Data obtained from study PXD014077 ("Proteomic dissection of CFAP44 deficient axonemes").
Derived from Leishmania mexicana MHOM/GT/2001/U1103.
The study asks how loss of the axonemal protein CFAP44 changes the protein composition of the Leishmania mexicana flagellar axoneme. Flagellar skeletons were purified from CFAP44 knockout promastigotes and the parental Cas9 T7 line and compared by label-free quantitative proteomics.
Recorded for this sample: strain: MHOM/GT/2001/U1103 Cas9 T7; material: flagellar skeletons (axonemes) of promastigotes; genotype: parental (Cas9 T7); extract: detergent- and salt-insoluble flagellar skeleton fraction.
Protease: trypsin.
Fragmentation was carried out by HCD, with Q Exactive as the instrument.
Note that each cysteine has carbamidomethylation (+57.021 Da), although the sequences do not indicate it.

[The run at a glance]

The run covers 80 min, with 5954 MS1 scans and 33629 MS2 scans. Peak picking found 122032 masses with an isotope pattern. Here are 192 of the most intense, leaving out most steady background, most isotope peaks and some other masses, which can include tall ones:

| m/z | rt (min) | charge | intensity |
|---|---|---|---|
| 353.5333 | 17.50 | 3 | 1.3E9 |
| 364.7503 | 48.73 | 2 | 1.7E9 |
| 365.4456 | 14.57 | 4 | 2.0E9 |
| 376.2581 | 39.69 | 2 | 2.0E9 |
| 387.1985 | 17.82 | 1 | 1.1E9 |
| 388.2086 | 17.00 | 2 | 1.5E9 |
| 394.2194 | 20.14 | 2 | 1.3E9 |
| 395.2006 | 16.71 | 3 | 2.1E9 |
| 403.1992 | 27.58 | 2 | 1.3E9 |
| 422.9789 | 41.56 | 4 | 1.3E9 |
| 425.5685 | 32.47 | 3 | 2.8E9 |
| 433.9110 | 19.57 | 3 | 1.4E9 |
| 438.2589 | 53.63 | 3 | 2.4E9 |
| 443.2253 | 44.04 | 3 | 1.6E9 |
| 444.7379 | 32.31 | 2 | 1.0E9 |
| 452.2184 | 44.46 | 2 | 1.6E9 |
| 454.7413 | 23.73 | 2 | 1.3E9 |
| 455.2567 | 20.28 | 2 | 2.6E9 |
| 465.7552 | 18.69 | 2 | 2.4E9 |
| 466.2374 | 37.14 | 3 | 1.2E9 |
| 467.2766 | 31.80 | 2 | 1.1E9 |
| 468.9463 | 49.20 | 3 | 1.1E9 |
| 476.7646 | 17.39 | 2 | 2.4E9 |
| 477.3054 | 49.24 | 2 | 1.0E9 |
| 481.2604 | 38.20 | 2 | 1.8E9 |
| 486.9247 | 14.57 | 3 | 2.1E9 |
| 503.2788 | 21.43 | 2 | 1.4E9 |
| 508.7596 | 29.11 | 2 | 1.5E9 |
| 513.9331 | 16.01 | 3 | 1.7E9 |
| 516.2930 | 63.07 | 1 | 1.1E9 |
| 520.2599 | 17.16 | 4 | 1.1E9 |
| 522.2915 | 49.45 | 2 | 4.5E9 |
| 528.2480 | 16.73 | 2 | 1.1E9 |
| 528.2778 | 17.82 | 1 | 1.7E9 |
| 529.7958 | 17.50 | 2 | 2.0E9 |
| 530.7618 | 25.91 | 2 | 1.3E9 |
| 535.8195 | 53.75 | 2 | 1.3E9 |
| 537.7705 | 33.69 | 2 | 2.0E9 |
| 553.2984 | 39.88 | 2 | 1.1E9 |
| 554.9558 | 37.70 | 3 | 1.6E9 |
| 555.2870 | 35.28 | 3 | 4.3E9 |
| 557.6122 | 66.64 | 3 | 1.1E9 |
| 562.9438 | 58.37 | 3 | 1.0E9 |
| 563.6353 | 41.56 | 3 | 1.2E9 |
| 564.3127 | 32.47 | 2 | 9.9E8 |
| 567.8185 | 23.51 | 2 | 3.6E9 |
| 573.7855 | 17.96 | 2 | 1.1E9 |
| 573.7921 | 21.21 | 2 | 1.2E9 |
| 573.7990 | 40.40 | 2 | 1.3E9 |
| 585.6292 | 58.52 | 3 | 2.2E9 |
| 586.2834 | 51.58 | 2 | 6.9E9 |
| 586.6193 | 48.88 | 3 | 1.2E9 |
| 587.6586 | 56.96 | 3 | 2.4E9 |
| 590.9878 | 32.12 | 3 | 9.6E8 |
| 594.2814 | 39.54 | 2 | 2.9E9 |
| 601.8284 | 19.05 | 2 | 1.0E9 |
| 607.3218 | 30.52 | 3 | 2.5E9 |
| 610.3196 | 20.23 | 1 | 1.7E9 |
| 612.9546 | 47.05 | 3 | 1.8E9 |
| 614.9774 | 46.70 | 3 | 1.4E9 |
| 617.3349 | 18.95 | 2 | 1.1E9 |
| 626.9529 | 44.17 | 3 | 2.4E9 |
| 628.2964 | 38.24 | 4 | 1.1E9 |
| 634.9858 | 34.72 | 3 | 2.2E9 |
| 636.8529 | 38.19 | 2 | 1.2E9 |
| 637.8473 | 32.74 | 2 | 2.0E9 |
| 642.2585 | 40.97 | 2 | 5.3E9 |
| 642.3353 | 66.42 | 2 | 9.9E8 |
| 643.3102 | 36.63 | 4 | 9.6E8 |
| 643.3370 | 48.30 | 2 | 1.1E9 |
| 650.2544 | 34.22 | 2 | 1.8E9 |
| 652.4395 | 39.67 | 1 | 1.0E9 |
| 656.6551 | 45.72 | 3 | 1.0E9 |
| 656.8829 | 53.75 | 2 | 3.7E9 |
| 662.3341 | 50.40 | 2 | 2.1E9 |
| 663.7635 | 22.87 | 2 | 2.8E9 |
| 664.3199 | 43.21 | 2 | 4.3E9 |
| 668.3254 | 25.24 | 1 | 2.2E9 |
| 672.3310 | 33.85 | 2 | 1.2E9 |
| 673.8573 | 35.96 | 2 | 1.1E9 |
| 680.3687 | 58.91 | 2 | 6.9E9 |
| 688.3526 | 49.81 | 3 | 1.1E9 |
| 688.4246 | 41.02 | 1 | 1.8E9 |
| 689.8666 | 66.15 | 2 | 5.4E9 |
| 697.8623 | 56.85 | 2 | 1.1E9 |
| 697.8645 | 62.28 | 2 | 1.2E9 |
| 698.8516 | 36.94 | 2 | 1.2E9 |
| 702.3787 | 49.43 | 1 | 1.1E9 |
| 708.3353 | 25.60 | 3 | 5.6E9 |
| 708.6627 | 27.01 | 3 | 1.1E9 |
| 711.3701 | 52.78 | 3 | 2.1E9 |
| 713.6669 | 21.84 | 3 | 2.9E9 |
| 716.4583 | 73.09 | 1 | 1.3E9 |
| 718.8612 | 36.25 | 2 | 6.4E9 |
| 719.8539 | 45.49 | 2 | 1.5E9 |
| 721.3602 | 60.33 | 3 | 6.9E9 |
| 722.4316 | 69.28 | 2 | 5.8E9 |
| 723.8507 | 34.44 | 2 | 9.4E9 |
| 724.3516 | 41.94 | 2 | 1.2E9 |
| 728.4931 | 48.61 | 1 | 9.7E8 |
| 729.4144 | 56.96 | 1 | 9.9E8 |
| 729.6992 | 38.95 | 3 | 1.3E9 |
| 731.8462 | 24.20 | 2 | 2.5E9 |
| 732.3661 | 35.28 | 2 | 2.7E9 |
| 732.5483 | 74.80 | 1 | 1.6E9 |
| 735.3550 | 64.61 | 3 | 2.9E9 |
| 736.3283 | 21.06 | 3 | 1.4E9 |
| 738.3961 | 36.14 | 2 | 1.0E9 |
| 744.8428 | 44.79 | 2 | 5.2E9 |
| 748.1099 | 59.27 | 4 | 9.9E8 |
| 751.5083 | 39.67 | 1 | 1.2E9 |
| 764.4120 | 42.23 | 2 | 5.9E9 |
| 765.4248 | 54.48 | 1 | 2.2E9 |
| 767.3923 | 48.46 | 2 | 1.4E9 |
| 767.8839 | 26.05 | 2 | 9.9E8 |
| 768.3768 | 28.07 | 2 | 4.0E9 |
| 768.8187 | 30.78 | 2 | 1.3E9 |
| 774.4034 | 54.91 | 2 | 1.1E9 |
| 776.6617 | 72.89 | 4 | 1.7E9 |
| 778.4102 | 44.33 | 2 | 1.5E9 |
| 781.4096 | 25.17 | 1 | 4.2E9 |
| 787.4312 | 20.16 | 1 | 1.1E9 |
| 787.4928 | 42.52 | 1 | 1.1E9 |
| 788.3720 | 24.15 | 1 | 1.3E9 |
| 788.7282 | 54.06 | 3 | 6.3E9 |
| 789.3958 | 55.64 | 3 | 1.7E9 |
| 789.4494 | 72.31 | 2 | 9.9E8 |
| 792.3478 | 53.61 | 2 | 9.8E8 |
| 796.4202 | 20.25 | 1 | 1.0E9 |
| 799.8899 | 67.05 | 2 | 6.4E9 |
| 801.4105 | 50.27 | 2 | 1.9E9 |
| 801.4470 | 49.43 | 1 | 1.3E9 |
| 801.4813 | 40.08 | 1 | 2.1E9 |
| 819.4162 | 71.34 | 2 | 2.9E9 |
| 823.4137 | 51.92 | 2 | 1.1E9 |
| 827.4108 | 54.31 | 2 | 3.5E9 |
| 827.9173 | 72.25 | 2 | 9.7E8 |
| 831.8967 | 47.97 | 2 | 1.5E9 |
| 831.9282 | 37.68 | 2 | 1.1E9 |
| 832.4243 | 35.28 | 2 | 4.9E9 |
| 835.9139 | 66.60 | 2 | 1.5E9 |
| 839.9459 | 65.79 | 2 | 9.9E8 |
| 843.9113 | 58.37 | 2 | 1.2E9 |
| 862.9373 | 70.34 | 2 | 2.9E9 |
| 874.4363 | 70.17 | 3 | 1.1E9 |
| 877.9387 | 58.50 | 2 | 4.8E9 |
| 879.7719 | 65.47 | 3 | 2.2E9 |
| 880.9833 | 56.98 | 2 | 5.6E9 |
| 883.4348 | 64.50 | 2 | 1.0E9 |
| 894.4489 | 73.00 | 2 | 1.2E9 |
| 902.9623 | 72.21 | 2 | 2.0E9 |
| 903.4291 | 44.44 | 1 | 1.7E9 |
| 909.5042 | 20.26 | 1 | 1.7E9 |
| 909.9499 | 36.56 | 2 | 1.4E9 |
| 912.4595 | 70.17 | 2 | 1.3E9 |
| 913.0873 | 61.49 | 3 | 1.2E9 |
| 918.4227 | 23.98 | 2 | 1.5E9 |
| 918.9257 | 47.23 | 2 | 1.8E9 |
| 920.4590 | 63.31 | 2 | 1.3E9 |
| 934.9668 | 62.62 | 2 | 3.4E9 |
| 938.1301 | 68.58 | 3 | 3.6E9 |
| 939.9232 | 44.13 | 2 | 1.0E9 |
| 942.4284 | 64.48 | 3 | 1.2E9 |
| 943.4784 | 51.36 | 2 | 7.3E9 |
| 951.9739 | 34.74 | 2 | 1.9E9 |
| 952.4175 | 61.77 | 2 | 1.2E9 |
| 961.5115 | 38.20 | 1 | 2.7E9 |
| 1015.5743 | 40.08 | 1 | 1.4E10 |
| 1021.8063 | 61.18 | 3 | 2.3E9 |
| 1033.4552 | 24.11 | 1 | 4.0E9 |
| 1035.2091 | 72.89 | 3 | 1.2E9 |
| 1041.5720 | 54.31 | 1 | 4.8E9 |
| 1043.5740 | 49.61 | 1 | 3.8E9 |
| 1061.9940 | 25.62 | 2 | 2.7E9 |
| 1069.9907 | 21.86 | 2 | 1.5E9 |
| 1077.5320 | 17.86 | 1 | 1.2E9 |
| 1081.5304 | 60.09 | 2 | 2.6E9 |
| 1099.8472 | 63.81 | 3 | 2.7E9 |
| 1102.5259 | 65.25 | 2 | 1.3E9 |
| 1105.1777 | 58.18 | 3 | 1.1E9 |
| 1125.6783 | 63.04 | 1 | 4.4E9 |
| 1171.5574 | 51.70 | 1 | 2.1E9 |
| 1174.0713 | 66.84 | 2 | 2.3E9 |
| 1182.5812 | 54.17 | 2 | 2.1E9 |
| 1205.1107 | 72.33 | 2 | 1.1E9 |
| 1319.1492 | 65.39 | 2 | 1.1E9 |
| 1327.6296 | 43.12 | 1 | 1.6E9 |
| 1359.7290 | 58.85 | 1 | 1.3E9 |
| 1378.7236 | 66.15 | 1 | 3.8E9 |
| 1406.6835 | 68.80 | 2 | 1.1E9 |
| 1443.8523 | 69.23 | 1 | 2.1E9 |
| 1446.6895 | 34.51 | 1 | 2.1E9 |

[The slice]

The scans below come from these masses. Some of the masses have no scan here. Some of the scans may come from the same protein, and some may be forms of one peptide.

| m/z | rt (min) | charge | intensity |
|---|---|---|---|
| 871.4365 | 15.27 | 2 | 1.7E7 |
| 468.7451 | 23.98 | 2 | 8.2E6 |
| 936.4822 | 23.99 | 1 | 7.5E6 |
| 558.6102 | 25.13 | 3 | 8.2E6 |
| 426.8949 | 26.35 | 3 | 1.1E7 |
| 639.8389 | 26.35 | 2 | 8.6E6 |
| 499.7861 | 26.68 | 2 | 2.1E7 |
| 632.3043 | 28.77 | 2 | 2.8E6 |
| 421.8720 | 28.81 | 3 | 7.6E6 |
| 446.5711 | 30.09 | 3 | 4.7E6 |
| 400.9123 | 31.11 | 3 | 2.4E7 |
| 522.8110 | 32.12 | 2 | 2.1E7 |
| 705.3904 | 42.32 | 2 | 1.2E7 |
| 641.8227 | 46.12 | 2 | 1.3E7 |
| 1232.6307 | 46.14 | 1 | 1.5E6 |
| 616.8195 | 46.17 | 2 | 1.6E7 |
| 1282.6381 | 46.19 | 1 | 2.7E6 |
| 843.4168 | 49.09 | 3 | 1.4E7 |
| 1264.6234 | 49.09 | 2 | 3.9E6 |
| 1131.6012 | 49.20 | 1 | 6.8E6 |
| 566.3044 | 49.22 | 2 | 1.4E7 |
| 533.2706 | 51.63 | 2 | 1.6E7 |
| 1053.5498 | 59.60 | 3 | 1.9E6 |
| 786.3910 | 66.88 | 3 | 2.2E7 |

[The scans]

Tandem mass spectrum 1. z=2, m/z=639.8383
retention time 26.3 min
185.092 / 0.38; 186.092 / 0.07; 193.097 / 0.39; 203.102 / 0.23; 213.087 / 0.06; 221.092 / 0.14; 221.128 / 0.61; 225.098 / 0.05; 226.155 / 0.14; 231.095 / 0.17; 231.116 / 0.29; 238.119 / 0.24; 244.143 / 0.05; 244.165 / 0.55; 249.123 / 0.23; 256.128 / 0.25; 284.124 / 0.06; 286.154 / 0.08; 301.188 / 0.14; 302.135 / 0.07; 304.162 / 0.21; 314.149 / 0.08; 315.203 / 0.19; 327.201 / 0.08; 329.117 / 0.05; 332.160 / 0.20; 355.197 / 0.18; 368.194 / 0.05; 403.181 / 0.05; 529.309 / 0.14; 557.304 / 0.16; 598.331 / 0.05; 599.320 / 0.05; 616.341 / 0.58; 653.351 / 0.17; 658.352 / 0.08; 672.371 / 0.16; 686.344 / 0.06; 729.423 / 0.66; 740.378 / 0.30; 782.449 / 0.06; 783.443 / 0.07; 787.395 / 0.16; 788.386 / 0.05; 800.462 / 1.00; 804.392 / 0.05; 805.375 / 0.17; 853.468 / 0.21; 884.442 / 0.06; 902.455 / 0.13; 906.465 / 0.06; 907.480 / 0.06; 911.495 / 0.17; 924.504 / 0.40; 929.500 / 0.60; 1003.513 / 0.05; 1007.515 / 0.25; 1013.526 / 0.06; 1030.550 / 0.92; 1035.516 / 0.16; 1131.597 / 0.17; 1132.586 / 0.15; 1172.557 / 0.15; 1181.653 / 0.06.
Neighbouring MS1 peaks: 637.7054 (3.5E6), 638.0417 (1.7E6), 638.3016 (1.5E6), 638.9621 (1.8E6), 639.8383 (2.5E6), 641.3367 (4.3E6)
What it could be:
1) FTTEALSREPK: confident, 99%
Marked peaks:
m/z 185.092: int. TT-H2O
m/z 203.102: int. TT
m/z 213.087: int. TE-H2O
m/z 221.128: a(2)
m/z 226.155: y(2)-H2O
m/z 231.095: int. TE
m/z 244.165: y(2)
m/z 249.123: b(2)
m/z 284.124: int. TEA-H2O
m/z 302.135: int. TEA
m/z 332.160: b(3)-H2O
m/z 355.197: y(3)-H2O
m/z 403.181: int. TTEA
m/z 529.309: y(4)
m/z 598.331: y(5)-H2O
m/z 599.320: y(5)-NH3
m/z 616.341: y(5)
m/z 729.423: y(6)
m/z 782.449: y(7)-H2O
m/z 783.443: y(7)-NH3
m/z 800.462: y(7)
m/z 906.465: b(8)
m/z 911.495: y(8)-H2O
m/z 929.500: y(8)
m/z 1007.515: a(9)
m/z 1013.526: y(9)-NH3
m/z 1030.550: y(9)
m/z 1035.516: b(9)
m/z 1131.597: y(10)

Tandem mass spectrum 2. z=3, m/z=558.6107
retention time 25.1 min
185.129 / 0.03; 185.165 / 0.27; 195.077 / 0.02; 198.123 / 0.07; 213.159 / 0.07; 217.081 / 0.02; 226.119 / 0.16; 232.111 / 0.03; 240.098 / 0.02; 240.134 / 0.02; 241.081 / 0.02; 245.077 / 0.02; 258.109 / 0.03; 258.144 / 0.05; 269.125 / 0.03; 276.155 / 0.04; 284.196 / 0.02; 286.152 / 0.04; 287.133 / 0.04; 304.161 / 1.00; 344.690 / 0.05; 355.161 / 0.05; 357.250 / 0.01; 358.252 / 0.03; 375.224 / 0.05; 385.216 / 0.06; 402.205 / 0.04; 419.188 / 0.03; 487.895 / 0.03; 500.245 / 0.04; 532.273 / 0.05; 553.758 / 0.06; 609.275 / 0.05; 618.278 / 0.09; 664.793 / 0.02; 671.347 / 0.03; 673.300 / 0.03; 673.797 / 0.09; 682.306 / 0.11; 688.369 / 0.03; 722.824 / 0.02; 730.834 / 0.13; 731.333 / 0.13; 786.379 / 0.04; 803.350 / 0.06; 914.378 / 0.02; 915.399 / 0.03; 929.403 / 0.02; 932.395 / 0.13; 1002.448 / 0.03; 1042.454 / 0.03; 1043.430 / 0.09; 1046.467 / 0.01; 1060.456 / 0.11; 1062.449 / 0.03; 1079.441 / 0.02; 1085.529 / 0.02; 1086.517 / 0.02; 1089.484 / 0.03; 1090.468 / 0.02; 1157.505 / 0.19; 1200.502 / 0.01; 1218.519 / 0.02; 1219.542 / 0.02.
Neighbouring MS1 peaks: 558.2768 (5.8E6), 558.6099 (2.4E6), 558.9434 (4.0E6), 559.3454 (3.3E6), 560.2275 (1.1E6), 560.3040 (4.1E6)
What it could be:
1) VLPQESSEDRLDER with an M+1 precursor: confident, 99%
Marked peaks:
m/z 185.165: a(2)
m/z 198.123: int. PQ-CO
m/z 213.159: b(2)
m/z 217.081: int. ES
m/z 226.119: int. PQ
m/z 240.098: int. QE-H2O
m/z 245.077: int. ED
m/z 258.109: int. QE
m/z 286.152: y(2)-H2O
m/z 287.133: y(2)-NH3
m/z 304.161: y(2)
m/z 344.690: y(5)++
m/z 355.161: int. PQE
m/z 385.216: int. DRL
m/z 402.205: y(6)++
m/z 419.188: y(3)
m/z 500.245: int. DRLD
m/z 532.273: y(4)
m/z 553.758: y(9)++
m/z 609.275: y(10)-H2O++
m/z 618.278: y(10)++
m/z 671.347: y(5)-NH3
m/z 673.300: y(11)-H2O++
m/z 673.797: y(11)-NH3++
m/z 682.306: y(11)++
m/z 688.369: y(5)
m/z 730.834: y(12)++
m/z 731.333: y(12)++ M+1
m/z 786.379: y(6)-NH3
m/z 1002.448: y(8)-NH3
m/z 1089.484: y(9)-NH3
m/z 1218.519: y(10)-NH3

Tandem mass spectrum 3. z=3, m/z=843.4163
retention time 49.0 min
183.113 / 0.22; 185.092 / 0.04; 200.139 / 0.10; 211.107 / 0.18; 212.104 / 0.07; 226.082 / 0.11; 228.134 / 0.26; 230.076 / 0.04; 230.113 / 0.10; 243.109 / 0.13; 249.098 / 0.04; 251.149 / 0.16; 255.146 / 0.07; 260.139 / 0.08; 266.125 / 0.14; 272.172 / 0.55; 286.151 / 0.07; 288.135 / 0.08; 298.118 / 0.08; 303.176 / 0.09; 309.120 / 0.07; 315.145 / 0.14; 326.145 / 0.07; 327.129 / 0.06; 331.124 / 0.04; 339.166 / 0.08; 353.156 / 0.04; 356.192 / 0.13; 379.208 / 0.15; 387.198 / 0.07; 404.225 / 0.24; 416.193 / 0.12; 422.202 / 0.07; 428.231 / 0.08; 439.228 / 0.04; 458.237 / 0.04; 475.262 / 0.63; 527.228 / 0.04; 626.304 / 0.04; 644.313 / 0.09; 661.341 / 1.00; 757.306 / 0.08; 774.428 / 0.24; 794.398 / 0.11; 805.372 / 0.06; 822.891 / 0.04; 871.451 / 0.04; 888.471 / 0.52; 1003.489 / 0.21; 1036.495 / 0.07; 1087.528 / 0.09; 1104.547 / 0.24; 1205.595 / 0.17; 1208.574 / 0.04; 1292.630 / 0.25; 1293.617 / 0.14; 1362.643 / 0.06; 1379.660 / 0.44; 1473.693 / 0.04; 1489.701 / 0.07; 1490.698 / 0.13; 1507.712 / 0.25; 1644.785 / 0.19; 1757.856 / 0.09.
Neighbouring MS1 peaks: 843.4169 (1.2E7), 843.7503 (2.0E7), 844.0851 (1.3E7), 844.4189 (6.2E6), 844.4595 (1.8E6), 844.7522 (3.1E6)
What it could be:
1) LNQTWQLHQSSTTDNLWATQR: confident, 99%
Marked peaks:
m/z 200.139: a(2)
m/z 211.107: b(2)-NH3
m/z 212.104: int. QT-H2O
m/z 228.134: b(2)
m/z 230.076: int. DN
m/z 230.113: int. QT
m/z 243.109: int. NQ
m/z 251.149: int. LH
m/z 260.139: int. TW-CO
m/z 266.125: int. HQ
m/z 286.151: y(2)-NH3
m/z 288.135: int. TW
m/z 303.176: y(2)
m/z 315.145: int. WQ
m/z 331.124: int. TDN
m/z 339.166: b(3)-NH3
m/z 353.156: int. HQS
m/z 356.192: b(3)
m/z 379.208: y(6)-NH3++
m/z 387.198: y(3)-NH3
m/z 404.225: y(3)
m/z 416.193: int. QTW
m/z 428.231: int. WQL
m/z 439.228: b(4)-H2O
m/z 458.237: y(4)-NH3
m/z 475.262: y(4)
m/z 626.304: b(5)-NH3
m/z 644.313: y(5)-NH3
m/z 661.341: y(5)
m/z 774.428: y(6)
m/z 822.891: y(14)++
m/z 871.451: y(7)-NH3
m/z 888.471: y(7)
m/z 1003.489: y(8)
m/z 1036.495: y(17)++
m/z 1087.528: y(9)-NH3
m/z 1104.547: y(9)
m/z 1205.595: y(10)
m/z 1292.630: y(11)
m/z 1362.643: y(12)-NH3
m/z 1379.660: y(12)
m/z 1489.701: y(13)-H2O
m/z 1490.698: y(13)-NH3
m/z 1507.712: y(13)
m/z 1644.785: y(14)
m/z 1757.856: y(15)

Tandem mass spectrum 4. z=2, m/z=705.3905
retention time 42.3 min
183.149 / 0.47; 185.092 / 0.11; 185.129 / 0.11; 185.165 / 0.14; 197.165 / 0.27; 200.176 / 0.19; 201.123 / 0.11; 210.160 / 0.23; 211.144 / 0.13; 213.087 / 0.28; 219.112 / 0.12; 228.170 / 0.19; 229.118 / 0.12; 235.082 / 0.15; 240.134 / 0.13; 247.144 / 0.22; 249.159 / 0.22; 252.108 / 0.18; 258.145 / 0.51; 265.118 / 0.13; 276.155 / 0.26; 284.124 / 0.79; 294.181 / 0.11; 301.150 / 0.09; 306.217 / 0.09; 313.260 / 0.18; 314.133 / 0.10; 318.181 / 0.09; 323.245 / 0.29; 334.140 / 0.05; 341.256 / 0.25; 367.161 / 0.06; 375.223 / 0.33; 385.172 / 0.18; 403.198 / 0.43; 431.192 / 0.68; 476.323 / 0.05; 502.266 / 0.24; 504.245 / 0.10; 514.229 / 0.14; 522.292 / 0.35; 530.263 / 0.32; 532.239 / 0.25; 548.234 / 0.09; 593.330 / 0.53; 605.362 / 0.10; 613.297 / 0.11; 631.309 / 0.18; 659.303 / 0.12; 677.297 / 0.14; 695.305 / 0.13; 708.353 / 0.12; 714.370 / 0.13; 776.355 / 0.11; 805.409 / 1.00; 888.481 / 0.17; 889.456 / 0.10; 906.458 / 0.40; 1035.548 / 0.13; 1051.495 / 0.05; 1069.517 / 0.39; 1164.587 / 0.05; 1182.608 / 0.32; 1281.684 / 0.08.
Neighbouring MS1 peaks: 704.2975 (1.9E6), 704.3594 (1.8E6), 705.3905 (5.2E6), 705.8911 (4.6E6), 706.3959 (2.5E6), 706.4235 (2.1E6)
What it could be:
1) KVIYTPDAFVEK: confident, 99%
Marked peaks:
m/z 185.092: int. PD-CO
m/z 200.176: a(2)
m/z 201.123: int. VE-CO
m/z 210.160: b(2)-H2O
m/z 211.144: b(2)-NH3
m/z 213.087: int. PD
m/z 219.112: int. AF
m/z 228.170: b(2)
m/z 229.118: int. VE
m/z 247.144: int. FV
m/z 258.145: y(2)-H2O
m/z 265.118: int. YT
m/z 276.155: y(2)
m/z 284.124: int. PDA
m/z 313.260: a(3)
m/z 314.133: int. TPD
m/z 318.181: int. AFV
m/z 323.245: b(3)-H2O
m/z 334.140: int. DAF
m/z 341.256: b(3)
m/z 375.223: y(3)
m/z 385.172: int. TPDA
m/z 431.192: int. PDAF
m/z 522.292: y(4)
m/z 530.263: int. PDAFV
m/z 593.330: y(5)
m/z 605.362: b(5)
m/z 659.303: int. PDAFVE
m/z 708.353: y(6)
m/z 805.409: y(7)
m/z 888.481: b(8)
m/z 906.458: y(8)
m/z 1035.548: b(9)
m/z 1051.495: y(9)-H2O
m/z 1069.517: y(9)
m/z 1164.587: y(10)-H2O
m/z 1182.608: y(10)
m/z 1281.684: y(11)

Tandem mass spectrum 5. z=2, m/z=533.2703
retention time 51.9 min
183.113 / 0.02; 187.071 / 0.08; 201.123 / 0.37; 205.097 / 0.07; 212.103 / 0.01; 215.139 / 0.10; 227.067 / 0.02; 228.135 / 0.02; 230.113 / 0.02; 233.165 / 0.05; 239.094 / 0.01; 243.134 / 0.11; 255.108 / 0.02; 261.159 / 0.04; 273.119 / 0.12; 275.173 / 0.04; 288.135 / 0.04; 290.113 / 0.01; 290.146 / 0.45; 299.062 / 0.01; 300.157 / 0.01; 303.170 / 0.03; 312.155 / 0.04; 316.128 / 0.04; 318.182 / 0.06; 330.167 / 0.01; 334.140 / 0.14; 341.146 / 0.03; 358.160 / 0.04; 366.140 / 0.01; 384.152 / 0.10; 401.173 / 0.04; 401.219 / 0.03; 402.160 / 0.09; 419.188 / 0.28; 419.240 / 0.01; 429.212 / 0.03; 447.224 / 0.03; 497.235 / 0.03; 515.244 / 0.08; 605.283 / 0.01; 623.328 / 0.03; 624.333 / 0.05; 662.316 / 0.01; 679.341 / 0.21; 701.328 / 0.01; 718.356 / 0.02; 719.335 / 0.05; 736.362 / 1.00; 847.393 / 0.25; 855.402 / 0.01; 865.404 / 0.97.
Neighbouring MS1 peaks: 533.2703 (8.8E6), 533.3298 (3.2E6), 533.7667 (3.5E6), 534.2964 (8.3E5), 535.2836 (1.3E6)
What it could be:
1) SLEGFLEDR: probable, 90%
Marked peaks:
m/z 183.113: b(2)-H2O
m/z 187.071: int. EG
m/z 201.123: b(2)
m/z 205.097: int. GF
m/z 215.139: int. LE-CO
m/z 233.165: int. FL-CO
m/z 243.134: int. LE
m/z 261.159: int. FL
m/z 273.119: y(2)-NH3
m/z 290.146: y(2)
m/z 300.157: int. LEG
m/z 312.155: b(3)-H2O
m/z 316.128: int. EGF-H2O
m/z 318.182: int. GFL
m/z 330.167: b(3)
m/z 334.140: int. EGF
m/z 358.160: int. LED
m/z 402.160: y(3)-NH3
m/z 419.188: y(3)
m/z 447.224: int. LEGF
m/z 515.244: y(4)-NH3
m/z 662.316: y(5)-NH3
m/z 679.341: y(5)
m/z 718.356: y(6)-H2O
m/z 719.335: y(6)-NH3
m/z 736.362: y(6)
m/z 847.393: y(7)-H2O
m/z 865.404: y(7)

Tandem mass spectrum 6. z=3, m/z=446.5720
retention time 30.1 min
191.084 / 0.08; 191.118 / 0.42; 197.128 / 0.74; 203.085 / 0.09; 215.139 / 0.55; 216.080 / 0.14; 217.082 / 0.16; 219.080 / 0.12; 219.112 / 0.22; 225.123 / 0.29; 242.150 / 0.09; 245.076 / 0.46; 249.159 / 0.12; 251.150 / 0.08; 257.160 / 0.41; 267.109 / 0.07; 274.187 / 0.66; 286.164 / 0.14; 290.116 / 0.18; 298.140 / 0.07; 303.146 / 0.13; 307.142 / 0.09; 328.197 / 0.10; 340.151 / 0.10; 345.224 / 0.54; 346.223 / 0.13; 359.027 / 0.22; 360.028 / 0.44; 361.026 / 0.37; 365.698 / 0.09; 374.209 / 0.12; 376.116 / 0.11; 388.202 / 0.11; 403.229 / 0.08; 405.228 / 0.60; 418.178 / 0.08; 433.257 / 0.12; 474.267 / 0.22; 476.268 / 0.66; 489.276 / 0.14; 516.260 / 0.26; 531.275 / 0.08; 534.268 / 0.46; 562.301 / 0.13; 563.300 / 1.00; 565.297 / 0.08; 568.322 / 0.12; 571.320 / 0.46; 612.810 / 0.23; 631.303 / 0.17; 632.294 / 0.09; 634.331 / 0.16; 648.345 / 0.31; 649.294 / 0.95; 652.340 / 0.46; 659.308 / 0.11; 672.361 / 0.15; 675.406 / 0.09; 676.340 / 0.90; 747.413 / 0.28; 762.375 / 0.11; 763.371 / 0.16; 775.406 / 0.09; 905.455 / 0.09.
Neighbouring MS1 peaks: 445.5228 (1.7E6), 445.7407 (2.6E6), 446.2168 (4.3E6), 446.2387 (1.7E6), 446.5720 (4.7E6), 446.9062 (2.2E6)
What it could be:
1) LYRENVSMAVR: confident, 99%
Marked peaks:
m/z 249.159: a(2)
m/z 257.160: y(2)-NH3
m/z 274.187: y(2)
m/z 290.116: int. SMA
m/z 328.197: y(3)-NH3
m/z 345.224: y(3)
m/z 388.202: b(6)++
m/z 433.257: b(3)
m/z 476.268: y(4)
m/z 531.275: y(9)++
m/z 562.301: b(4)
m/z 563.300: y(5)
m/z 612.810: y(10)++
m/z 648.345: a(5)
m/z 659.308: b(5)-NH3
m/z 676.340: b(5)
m/z 747.413: a(6)
m/z 775.406: b(6)
m/z 905.455: y(8)

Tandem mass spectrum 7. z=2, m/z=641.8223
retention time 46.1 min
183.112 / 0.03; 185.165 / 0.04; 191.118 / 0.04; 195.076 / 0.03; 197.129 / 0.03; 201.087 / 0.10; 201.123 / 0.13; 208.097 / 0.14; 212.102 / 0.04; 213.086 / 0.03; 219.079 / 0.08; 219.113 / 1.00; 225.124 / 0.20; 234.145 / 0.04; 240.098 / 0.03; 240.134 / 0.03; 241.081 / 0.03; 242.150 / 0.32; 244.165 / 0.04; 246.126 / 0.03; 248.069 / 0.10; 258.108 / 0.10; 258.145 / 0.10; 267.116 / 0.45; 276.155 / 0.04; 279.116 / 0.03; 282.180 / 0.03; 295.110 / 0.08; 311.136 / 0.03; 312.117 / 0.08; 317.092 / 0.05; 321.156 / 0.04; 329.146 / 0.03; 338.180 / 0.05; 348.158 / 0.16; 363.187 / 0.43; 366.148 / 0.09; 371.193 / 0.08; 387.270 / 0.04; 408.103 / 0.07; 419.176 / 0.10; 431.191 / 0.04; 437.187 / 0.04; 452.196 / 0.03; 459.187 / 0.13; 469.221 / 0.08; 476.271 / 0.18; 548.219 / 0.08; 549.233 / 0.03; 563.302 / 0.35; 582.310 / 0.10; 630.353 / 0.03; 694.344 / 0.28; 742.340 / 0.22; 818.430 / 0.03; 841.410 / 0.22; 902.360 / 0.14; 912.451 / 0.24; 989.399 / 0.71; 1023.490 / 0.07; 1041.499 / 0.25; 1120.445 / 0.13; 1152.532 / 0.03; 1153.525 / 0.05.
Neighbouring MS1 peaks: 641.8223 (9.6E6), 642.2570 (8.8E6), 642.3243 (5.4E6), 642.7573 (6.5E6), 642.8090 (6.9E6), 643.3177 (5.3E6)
What it could be:
1) IQEAFMSISEK: confident, 99%
Marked peaks:
m/z 225.124: b(2)-NH3
m/z 242.150: b(2)
m/z 258.145: y(2)-H2O
m/z 276.155: y(2)
m/z 311.136: int. QEA-H2O
m/z 329.146: int. QEA
m/z 348.158: int. EAF
m/z 363.187: y(3)
m/z 366.148: int. FMS
m/z 371.193: b(3)
m/z 437.187: int. AFMS
m/z 476.271: y(4)
m/z 563.302: y(5)
m/z 694.344: y(6)
m/z 841.410: y(7)
m/z 912.451: y(8)
m/z 1023.490: y(9)-H2O
m/z 1041.499: y(9)
m/z 1152.532: y(10)-NH3
Likely also present: YMSCCLMYR [z=2] - b(2) 295.110, y(2) 338.180, y(3) 469.221, y(4) 582.310, y(5) 742.340, y(7) 989.399, y(8) 1120.445

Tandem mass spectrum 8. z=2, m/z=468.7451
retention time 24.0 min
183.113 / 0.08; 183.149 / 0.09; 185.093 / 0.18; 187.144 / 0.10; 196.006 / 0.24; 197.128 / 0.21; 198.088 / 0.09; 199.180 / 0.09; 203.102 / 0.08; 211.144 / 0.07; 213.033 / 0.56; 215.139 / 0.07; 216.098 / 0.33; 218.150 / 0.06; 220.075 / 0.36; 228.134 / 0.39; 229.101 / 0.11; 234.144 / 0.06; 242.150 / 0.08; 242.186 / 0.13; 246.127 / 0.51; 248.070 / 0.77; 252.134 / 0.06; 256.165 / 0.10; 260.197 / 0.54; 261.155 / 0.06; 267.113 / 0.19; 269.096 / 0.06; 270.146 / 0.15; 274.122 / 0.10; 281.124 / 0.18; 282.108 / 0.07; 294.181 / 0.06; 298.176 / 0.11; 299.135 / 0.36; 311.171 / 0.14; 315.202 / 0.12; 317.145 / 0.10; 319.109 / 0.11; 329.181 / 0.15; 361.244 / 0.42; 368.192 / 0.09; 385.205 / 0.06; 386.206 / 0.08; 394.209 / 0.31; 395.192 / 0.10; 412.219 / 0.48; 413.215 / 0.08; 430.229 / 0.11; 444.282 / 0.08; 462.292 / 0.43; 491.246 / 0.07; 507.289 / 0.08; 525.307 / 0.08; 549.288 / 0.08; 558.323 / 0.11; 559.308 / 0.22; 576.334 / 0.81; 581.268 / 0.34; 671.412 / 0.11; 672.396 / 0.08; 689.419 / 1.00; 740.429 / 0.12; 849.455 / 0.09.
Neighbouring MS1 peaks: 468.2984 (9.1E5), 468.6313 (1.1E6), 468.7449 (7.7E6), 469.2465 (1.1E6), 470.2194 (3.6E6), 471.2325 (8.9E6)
What it could be:
1) SCLNTTLK: confident, 99%
Marked peaks:
m/z 220.075: a(2)
m/z 242.186: y(2)-H2O
m/z 248.070: b(2)
m/z 260.197: y(2)
m/z 299.135: int. NTT-H2O
m/z 311.171: int. LNT-H2O
m/z 317.145: int. NTT
m/z 329.181: int. LNT
m/z 361.244: y(3)
m/z 430.229: int. LNTT
m/z 444.282: y(4)-H2O
m/z 462.292: y(4)
m/z 558.323: y(5)-H2O
m/z 559.308: y(5)-NH3
m/z 576.334: y(5)
m/z 671.412: y(6)-H2O
m/z 672.396: y(6)-NH3
m/z 689.419: y(6)
m/z 849.455: y(7)

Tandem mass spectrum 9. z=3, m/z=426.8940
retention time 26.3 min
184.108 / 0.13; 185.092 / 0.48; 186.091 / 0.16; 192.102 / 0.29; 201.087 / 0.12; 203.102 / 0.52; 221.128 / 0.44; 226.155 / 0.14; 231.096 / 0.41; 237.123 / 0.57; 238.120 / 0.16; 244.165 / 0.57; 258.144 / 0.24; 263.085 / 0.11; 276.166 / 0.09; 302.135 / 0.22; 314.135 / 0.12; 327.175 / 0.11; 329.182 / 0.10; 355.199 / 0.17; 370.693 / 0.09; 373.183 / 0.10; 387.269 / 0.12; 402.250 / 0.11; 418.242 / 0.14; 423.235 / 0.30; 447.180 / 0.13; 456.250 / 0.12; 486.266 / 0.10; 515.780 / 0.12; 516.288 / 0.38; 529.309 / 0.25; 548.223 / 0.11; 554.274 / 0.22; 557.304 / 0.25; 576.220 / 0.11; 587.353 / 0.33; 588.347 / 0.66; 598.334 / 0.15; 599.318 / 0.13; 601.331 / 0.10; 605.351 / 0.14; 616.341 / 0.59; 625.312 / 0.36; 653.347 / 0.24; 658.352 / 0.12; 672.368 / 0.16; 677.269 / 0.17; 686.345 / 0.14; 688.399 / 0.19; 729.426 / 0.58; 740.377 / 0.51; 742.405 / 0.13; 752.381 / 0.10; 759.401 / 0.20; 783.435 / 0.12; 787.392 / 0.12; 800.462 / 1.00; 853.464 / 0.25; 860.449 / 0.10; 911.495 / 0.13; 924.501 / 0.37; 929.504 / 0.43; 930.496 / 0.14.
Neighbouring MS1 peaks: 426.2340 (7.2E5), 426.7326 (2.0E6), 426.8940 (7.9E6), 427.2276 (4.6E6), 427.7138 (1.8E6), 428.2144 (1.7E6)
Same neutral mass as scan 1, in a different charge state and at about the same time. Recurring here: that scan's y(2), y(4), y(5), y(6), y(7) and y(8).
What it could be:
1) FTTEALSREPK: confident, 99%
Marked peaks:
m/z 221.128: a(2)
m/z 226.155: y(2)-H2O
m/z 244.165: y(2)
m/z 302.135: int. TEA
m/z 355.199: y(3)-H2O
m/z 373.183: int. SRE
m/z 456.250: y(8)-H2O++
m/z 486.266: int. LSRE
m/z 515.780: y(9)++
m/z 529.309: y(4)
m/z 557.304: y(10)-H2O++
m/z 598.334: y(5)-H2O
m/z 599.318: y(5)-NH3
m/z 616.341: y(5)
m/z 729.426: y(6)
m/z 783.435: y(7)-NH3
m/z 800.462: y(7)
m/z 911.495: y(8)-H2O
m/z 929.504: y(8)

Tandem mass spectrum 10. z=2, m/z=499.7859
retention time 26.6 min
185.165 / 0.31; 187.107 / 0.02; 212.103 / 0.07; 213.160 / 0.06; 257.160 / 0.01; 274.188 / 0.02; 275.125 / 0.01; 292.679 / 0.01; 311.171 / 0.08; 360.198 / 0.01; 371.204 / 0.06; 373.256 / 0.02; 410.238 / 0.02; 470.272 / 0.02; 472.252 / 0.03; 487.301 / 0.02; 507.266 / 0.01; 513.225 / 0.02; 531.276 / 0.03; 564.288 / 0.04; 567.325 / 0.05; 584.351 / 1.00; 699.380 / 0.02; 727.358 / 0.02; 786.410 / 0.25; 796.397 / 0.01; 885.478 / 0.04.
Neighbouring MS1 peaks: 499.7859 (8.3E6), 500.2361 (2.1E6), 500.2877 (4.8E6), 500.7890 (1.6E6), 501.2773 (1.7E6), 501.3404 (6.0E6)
What it could be:
1) LVSDPNVVR: confident, 99%
Marked peaks:
m/z 185.165: a(2)
m/z 187.107: int. VS
m/z 212.103: int. PN
m/z 213.160: b(2)
m/z 257.160: y(2)-NH3
m/z 274.188: y(2)
m/z 292.679: y(5)++
m/z 311.171: int. PNV
m/z 373.256: y(3)
m/z 410.238: int. PNVV
m/z 470.272: y(4)-NH3
m/z 487.301: y(4)
m/z 567.325: y(5)-NH3
m/z 584.351: y(5)
m/z 699.380: y(6)
m/z 786.410: y(7)
m/z 885.478: y(8)

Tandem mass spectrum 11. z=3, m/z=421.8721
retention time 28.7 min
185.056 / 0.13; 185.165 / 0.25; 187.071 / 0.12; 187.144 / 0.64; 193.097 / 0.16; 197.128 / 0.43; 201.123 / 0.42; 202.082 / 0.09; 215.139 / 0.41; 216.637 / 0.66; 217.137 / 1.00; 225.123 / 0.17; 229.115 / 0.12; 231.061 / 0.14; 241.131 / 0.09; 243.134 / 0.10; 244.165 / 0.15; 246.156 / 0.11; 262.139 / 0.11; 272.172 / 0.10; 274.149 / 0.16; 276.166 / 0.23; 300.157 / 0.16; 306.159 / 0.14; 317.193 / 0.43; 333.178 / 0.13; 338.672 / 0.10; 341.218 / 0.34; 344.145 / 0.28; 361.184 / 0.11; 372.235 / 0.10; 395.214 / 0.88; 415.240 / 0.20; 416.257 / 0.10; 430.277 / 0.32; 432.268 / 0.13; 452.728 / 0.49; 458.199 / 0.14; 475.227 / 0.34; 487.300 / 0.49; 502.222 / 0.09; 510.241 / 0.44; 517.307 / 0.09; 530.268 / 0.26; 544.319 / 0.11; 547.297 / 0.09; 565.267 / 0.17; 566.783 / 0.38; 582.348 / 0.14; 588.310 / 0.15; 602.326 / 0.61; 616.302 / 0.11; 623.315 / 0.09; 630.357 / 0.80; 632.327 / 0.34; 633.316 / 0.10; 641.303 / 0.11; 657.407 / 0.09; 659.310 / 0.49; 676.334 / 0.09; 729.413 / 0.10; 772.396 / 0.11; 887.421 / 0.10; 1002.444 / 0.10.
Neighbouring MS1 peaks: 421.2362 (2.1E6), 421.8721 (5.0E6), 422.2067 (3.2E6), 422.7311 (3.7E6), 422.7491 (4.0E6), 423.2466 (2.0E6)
What it could be:
1) MLDDIEDTRR: confident, 99%
Marked peaks:
m/z 216.637: y(3)++
m/z 217.137: a(2)
m/z 274.149: y(4)++
m/z 338.672: y(5)++
m/z 344.145: int. LDD
m/z 395.214: y(6)++
m/z 415.240: y(3)-NH3
m/z 432.268: y(3)
m/z 452.728: y(7)++
m/z 502.222: int. EDTR
m/z 510.241: y(8)++
m/z 530.268: y(4)-NH3
m/z 547.297: y(4)
m/z 566.783: y(9)++
m/z 659.310: y(5)-NH3
m/z 676.334: y(5)
m/z 772.396: y(6)-NH3
m/z 887.421: y(7)-NH3
m/z 1002.444: y(8)-NH3
Likely also present: ELDGLAAR [z=2] - b(2) 243.134, y(2) 246.156, y(3) 317.193, y(4) 430.277, y(5) 487.300, y(6) 602.326

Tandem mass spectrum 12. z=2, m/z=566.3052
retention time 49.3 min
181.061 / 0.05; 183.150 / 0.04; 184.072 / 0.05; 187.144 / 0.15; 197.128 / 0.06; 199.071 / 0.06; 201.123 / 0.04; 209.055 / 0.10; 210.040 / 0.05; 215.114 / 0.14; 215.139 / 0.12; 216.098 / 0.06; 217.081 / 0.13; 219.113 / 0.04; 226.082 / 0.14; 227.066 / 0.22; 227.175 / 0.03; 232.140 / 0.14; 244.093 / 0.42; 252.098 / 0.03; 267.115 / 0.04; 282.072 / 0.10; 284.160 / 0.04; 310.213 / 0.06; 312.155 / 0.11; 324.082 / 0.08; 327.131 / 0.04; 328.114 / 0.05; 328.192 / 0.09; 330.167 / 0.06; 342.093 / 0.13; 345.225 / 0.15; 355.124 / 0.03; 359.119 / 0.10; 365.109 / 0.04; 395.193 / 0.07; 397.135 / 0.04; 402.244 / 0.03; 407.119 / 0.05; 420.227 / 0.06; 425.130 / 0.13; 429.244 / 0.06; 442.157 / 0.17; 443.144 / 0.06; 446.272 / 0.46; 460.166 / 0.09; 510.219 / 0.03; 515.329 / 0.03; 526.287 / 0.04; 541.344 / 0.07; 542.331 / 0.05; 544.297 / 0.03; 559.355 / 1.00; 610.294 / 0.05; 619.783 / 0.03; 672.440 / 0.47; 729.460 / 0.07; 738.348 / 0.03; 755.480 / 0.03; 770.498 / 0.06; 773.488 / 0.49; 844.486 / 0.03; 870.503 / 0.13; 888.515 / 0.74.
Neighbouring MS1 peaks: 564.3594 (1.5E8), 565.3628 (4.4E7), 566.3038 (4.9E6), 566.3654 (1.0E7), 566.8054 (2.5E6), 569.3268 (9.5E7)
What it could be:
1) DQDTILTLGR: confident, 99%
Marked peaks:
m/z 187.144: int. TI-CO
m/z 197.128: int. TI-H2O
m/z 199.071: int. DT-H2O
m/z 215.114: y(2)-NH3
m/z 215.139: int. TI
m/z 216.098: a(2)
m/z 217.081: int. DT
m/z 226.082: b(2)-H2O
m/z 227.066: b(2)-NH3
m/z 227.175: int. IL
m/z 232.140: y(2)
m/z 244.093: b(2)
m/z 312.155: int. DTI-H2O
m/z 330.167: int. DTI
m/z 342.093: b(3)-NH3
m/z 345.225: y(3)
m/z 359.119: b(3)
m/z 429.244: y(4)-NH3
m/z 442.157: b(4)-H2O
m/z 443.144: b(4)-NH3
m/z 446.272: y(4)
m/z 460.166: b(4)
m/z 541.344: y(5)-H2O
m/z 542.331: y(5)-NH3
m/z 559.355: y(5)
m/z 672.440: y(6)
m/z 755.480: y(7)-H2O
m/z 773.488: y(7)
m/z 870.503: y(8)-H2O
m/z 888.515: y(8)

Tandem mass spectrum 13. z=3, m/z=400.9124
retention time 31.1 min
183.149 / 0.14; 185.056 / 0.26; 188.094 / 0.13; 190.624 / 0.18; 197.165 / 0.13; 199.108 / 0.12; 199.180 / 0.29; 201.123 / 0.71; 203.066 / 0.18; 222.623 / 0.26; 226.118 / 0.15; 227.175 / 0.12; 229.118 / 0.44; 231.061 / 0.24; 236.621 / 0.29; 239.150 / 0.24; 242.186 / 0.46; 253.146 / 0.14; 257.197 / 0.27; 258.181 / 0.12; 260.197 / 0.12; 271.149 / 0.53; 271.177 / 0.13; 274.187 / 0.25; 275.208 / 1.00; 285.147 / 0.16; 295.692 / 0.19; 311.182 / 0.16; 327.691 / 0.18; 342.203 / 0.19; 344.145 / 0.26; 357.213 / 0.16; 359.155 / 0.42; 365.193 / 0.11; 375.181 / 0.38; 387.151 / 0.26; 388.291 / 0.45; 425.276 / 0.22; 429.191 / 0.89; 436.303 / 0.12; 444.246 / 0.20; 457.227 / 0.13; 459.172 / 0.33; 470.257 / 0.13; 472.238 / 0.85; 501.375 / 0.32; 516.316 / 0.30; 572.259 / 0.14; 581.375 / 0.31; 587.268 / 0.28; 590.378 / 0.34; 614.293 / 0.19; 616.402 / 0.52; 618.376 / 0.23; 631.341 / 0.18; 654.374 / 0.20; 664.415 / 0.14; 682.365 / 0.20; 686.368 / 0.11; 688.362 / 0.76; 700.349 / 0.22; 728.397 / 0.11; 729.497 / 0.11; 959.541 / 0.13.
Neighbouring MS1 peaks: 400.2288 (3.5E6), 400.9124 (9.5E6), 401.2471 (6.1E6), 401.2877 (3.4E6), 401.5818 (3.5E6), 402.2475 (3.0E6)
What it could be:
1) LKDDIDLIKK: confident, 99%
Marked peaks:
m/z 236.621: b(4)++
m/z 242.186: b(2)
m/z 257.197: y(2)-H2O
m/z 258.181: y(2)-NH3
m/z 275.208: y(2)
m/z 342.203: int. IDL
m/z 344.145: int. DDI
m/z 357.213: b(3)
m/z 359.155: int. KDD
m/z 388.291: y(3)
m/z 444.246: a(4)
m/z 457.227: int. DIDL
m/z 459.172: int. DDID
m/z 472.238: b(4)
m/z 501.375: y(4)
m/z 616.402: y(5)
m/z 700.349: b(6)
m/z 959.541: y(8)

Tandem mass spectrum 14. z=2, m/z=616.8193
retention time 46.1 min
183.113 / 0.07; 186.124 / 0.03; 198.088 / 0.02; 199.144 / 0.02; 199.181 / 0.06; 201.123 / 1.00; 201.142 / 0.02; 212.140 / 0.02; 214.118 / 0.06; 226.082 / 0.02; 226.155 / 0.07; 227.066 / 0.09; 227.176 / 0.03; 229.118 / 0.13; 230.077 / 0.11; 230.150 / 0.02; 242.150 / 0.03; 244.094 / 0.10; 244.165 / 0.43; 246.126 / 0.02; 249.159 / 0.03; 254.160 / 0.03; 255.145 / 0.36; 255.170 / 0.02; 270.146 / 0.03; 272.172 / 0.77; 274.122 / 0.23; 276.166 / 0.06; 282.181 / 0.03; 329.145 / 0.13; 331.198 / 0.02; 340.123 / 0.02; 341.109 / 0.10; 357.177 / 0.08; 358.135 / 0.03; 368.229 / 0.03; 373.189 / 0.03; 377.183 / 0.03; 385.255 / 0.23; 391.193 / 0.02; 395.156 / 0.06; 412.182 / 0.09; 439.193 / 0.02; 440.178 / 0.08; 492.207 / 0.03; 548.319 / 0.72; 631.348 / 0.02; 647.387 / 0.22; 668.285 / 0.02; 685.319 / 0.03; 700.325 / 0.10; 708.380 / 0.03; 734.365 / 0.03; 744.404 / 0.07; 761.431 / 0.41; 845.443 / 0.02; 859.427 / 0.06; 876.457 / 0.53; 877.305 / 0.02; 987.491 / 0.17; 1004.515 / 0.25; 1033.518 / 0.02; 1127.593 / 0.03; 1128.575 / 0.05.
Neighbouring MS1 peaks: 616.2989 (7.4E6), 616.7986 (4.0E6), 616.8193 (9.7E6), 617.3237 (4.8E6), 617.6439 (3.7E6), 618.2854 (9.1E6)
What it could be:
1) DLQDNVYIPR: confident, 99%
Marked peaks:
m/z 186.124: int. NV-CO
m/z 201.123: a(2)
m/z 214.118: int. NV
m/z 229.118: b(2)
m/z 230.077: int. DN
m/z 242.150: int. LQ
m/z 244.094: int. QD
m/z 254.160: y(2)-H2O
m/z 255.145: y(2)-NH3
m/z 272.172: y(2)
m/z 329.145: int. DNV
m/z 357.177: b(3)
m/z 358.135: int. QDN
m/z 368.229: y(3)-NH3
m/z 377.183: int. NVY
m/z 385.255: y(3)
m/z 492.207: int. DNVY
m/z 548.319: y(4)
m/z 647.387: y(5)
m/z 668.285: b(6)-NH3
m/z 685.319: b(6)
m/z 744.404: y(6)-NH3
m/z 761.431: y(6)
m/z 859.427: y(7)-NH3
m/z 876.457: y(7)
m/z 987.491: y(8)-NH3
m/z 1004.515: y(8)

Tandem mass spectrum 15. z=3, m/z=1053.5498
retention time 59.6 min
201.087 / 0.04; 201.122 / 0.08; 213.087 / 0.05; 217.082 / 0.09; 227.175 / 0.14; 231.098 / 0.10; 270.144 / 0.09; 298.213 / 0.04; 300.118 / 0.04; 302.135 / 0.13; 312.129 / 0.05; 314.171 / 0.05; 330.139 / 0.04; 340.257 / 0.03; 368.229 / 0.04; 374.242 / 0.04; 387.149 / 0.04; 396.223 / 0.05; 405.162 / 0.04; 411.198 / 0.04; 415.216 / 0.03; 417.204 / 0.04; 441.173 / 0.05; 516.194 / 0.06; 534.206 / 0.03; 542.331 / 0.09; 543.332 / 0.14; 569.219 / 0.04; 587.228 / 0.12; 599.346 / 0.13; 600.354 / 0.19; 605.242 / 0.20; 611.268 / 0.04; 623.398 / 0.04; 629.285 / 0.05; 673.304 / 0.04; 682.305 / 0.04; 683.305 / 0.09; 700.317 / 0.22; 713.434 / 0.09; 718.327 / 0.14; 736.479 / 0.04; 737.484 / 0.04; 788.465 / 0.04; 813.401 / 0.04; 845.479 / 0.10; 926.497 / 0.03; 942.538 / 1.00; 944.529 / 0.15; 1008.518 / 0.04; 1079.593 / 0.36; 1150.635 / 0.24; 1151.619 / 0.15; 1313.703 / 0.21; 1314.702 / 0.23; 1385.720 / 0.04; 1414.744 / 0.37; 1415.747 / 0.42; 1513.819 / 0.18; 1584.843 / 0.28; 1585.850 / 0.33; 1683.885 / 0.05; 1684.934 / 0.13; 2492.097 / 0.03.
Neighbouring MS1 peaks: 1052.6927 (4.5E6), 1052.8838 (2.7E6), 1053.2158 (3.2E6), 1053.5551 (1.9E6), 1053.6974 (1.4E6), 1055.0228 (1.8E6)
What it could be:
1) ISSETEALLAENNTVAVTYAHPGGATSLALR with an M+2 precursor: probable, 85%
Marked peaks:
m/z 201.087: int. EA
m/z 201.122: b(2)
m/z 213.087: int. ET-H2O
m/z 217.082: int. SE
m/z 227.175: int. LL
m/z 231.098: int. ET
m/z 270.144: b(3)-H2O
m/z 298.213: int. ALL
m/z 302.135: int. TEA
m/z 312.129: int. NNT-H2O
m/z 314.171: int. EAL
m/z 330.139: int. NNT
m/z 405.162: int. SSET
m/z 415.216: int. TEAL
m/z 417.204: b(4)
m/z 542.331: y(5)-NH3
m/z 543.332: y(5)-NH3 M+1
m/z 629.285: b(6)-H2O
m/z 700.317: b(7)-H2O
m/z 713.434: y(7)-H2O
m/z 718.327: b(7)
m/z 788.465: y(8)
m/z 813.401: b(8)-H2O
m/z 845.479: y(9)
m/z 926.497: b(9)-H2O
m/z 942.538: y(10)
m/z 1079.593: y(11)
m/z 1150.635: y(12)
m/z 1313.703: y(13)
m/z 1314.702: y(13) M+1
m/z 1414.744: y(14)
m/z 1415.747: y(14) M+1
m/z 1513.819: y(15)
m/z 1584.843: y(16)
m/z 1585.850: y(16) M+1
m/z 1683.885: y(17)

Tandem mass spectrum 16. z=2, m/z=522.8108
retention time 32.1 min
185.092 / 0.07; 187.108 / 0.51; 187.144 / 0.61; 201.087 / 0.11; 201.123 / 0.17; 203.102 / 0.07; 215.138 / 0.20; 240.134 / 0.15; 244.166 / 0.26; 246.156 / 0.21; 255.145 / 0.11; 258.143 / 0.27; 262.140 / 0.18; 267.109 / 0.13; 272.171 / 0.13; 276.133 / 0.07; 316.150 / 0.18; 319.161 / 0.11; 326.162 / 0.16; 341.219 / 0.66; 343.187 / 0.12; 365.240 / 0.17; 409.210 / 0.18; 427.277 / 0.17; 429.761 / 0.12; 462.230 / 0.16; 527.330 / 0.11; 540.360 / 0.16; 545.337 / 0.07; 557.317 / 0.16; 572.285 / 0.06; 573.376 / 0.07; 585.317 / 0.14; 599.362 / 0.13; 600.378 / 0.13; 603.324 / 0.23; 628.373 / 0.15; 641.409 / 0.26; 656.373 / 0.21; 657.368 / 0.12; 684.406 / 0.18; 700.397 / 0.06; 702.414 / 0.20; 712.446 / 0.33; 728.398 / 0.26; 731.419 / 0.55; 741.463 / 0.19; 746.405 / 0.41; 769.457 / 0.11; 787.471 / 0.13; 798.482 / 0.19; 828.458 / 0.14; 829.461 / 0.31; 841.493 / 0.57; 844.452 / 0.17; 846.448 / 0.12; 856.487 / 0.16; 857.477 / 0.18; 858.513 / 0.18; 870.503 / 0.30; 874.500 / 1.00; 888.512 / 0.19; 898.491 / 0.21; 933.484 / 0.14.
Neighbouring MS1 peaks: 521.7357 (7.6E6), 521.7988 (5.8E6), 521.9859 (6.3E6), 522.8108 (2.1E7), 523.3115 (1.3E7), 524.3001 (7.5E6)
What it could be:
1) AVSLRELEK: likely, 80%
Marked peaks:
m/z 240.134: b(3)-H2O
m/z 258.143: b(3)
m/z 527.330: b(5)
m/z 656.373: b(6)
m/z 741.463: a(7)
m/z 769.457: b(7)
m/z 787.471: y(6)
m/z 856.487: y(7)-H2O
m/z 857.477: y(7)-NH3
m/z 870.503: a(8)
m/z 874.500: y(7)
m/z 898.491: b(8)

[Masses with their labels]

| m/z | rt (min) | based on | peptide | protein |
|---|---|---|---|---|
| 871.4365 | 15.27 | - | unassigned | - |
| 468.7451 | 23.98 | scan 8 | SCLNTTLK | Dynein heavy chain (E9AWF1) |
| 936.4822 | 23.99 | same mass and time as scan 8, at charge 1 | SCLNTTLK | Dynein heavy chain (E9AWF1) |
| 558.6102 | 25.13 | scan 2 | VLPQESSEDRLDER with an M+1 precursor | Dynein heavy chain (E9AWF1) |
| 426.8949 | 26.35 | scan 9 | FTTEALSREPK | Dynein heavy chain (E9AWF1) |
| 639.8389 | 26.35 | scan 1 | FTTEALSREPK | Dynein heavy chain (E9AWF1) |
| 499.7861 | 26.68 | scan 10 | LVSDPNVVR | Dynein heavy chain (E9AWF1) |
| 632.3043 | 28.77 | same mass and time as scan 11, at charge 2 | MLDDIEDTRR | Dynein heavy chain (E9AWF1) |
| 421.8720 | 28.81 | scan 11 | MLDDIEDTRR | Dynein heavy chain (E9AWF1) |
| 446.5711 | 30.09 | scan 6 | LYRENVSMAVR | Dynein heavy chain (E9AWF1) |
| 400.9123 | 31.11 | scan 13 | LKDDIDLIKK | Dynein heavy chain (E9AWF1) |
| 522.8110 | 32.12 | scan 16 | AVSLRELEK (uncertain) | Dynein heavy chain (E9AWF1), if the peptide is right |
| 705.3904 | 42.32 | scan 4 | KVIYTPDAFVEK | Dynein heavy chain (E9AWF1) |
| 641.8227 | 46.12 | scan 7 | IQEAFMSISEK | Dynein heavy chain (E9AWF1) |
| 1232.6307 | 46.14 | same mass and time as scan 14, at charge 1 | DLQDNVYIPR | Dynein heavy chain (E9AWF1) |
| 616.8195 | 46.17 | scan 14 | DLQDNVYIPR | Dynein heavy chain (E9AWF1) |
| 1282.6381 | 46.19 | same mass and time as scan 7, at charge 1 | IQEAFMSISEK | Dynein heavy chain (E9AWF1) |
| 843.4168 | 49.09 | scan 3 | LNQTWQLHQSSTTDNLWATQR | Dynein heavy chain (E9AWF1) |
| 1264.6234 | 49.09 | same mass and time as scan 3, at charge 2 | LNQTWQLHQSSTTDNLWATQR | Dynein heavy chain (E9AWF1) |
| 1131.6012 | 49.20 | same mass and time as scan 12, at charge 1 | DQDTILTLGR | Dynein heavy chain (E9AWF1) |
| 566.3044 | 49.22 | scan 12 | DQDTILTLGR | Dynein heavy chain (E9AWF1) |
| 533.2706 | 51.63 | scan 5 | SLEGFLEDR | Dynein heavy chain (E9AWF1) |
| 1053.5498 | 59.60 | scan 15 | ISSETEALLAENNTVAVTYAHPGGATSLALR with an M+2 precursor | Dynein heavy chain (E9AWF1) |
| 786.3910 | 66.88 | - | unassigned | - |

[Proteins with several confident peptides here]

- Scans 1, 2, 3, 4, 5, 6, 7, 8, 9, 10, 11, 12, 13, 14 and 15: 14 peptides of Dynein heavy chain (LMXM_23_1310, E9AWF1). These scans cover residues 864-874, 963-974, 1047-1060, 1116-1146, 1156-1176, 1181-1201, 1284-1294, 1491-1500, 1518-1527, 1716-1724, 1748-1756 and 1851-1868 of its 4757 residues. Scan 16 may belong here too.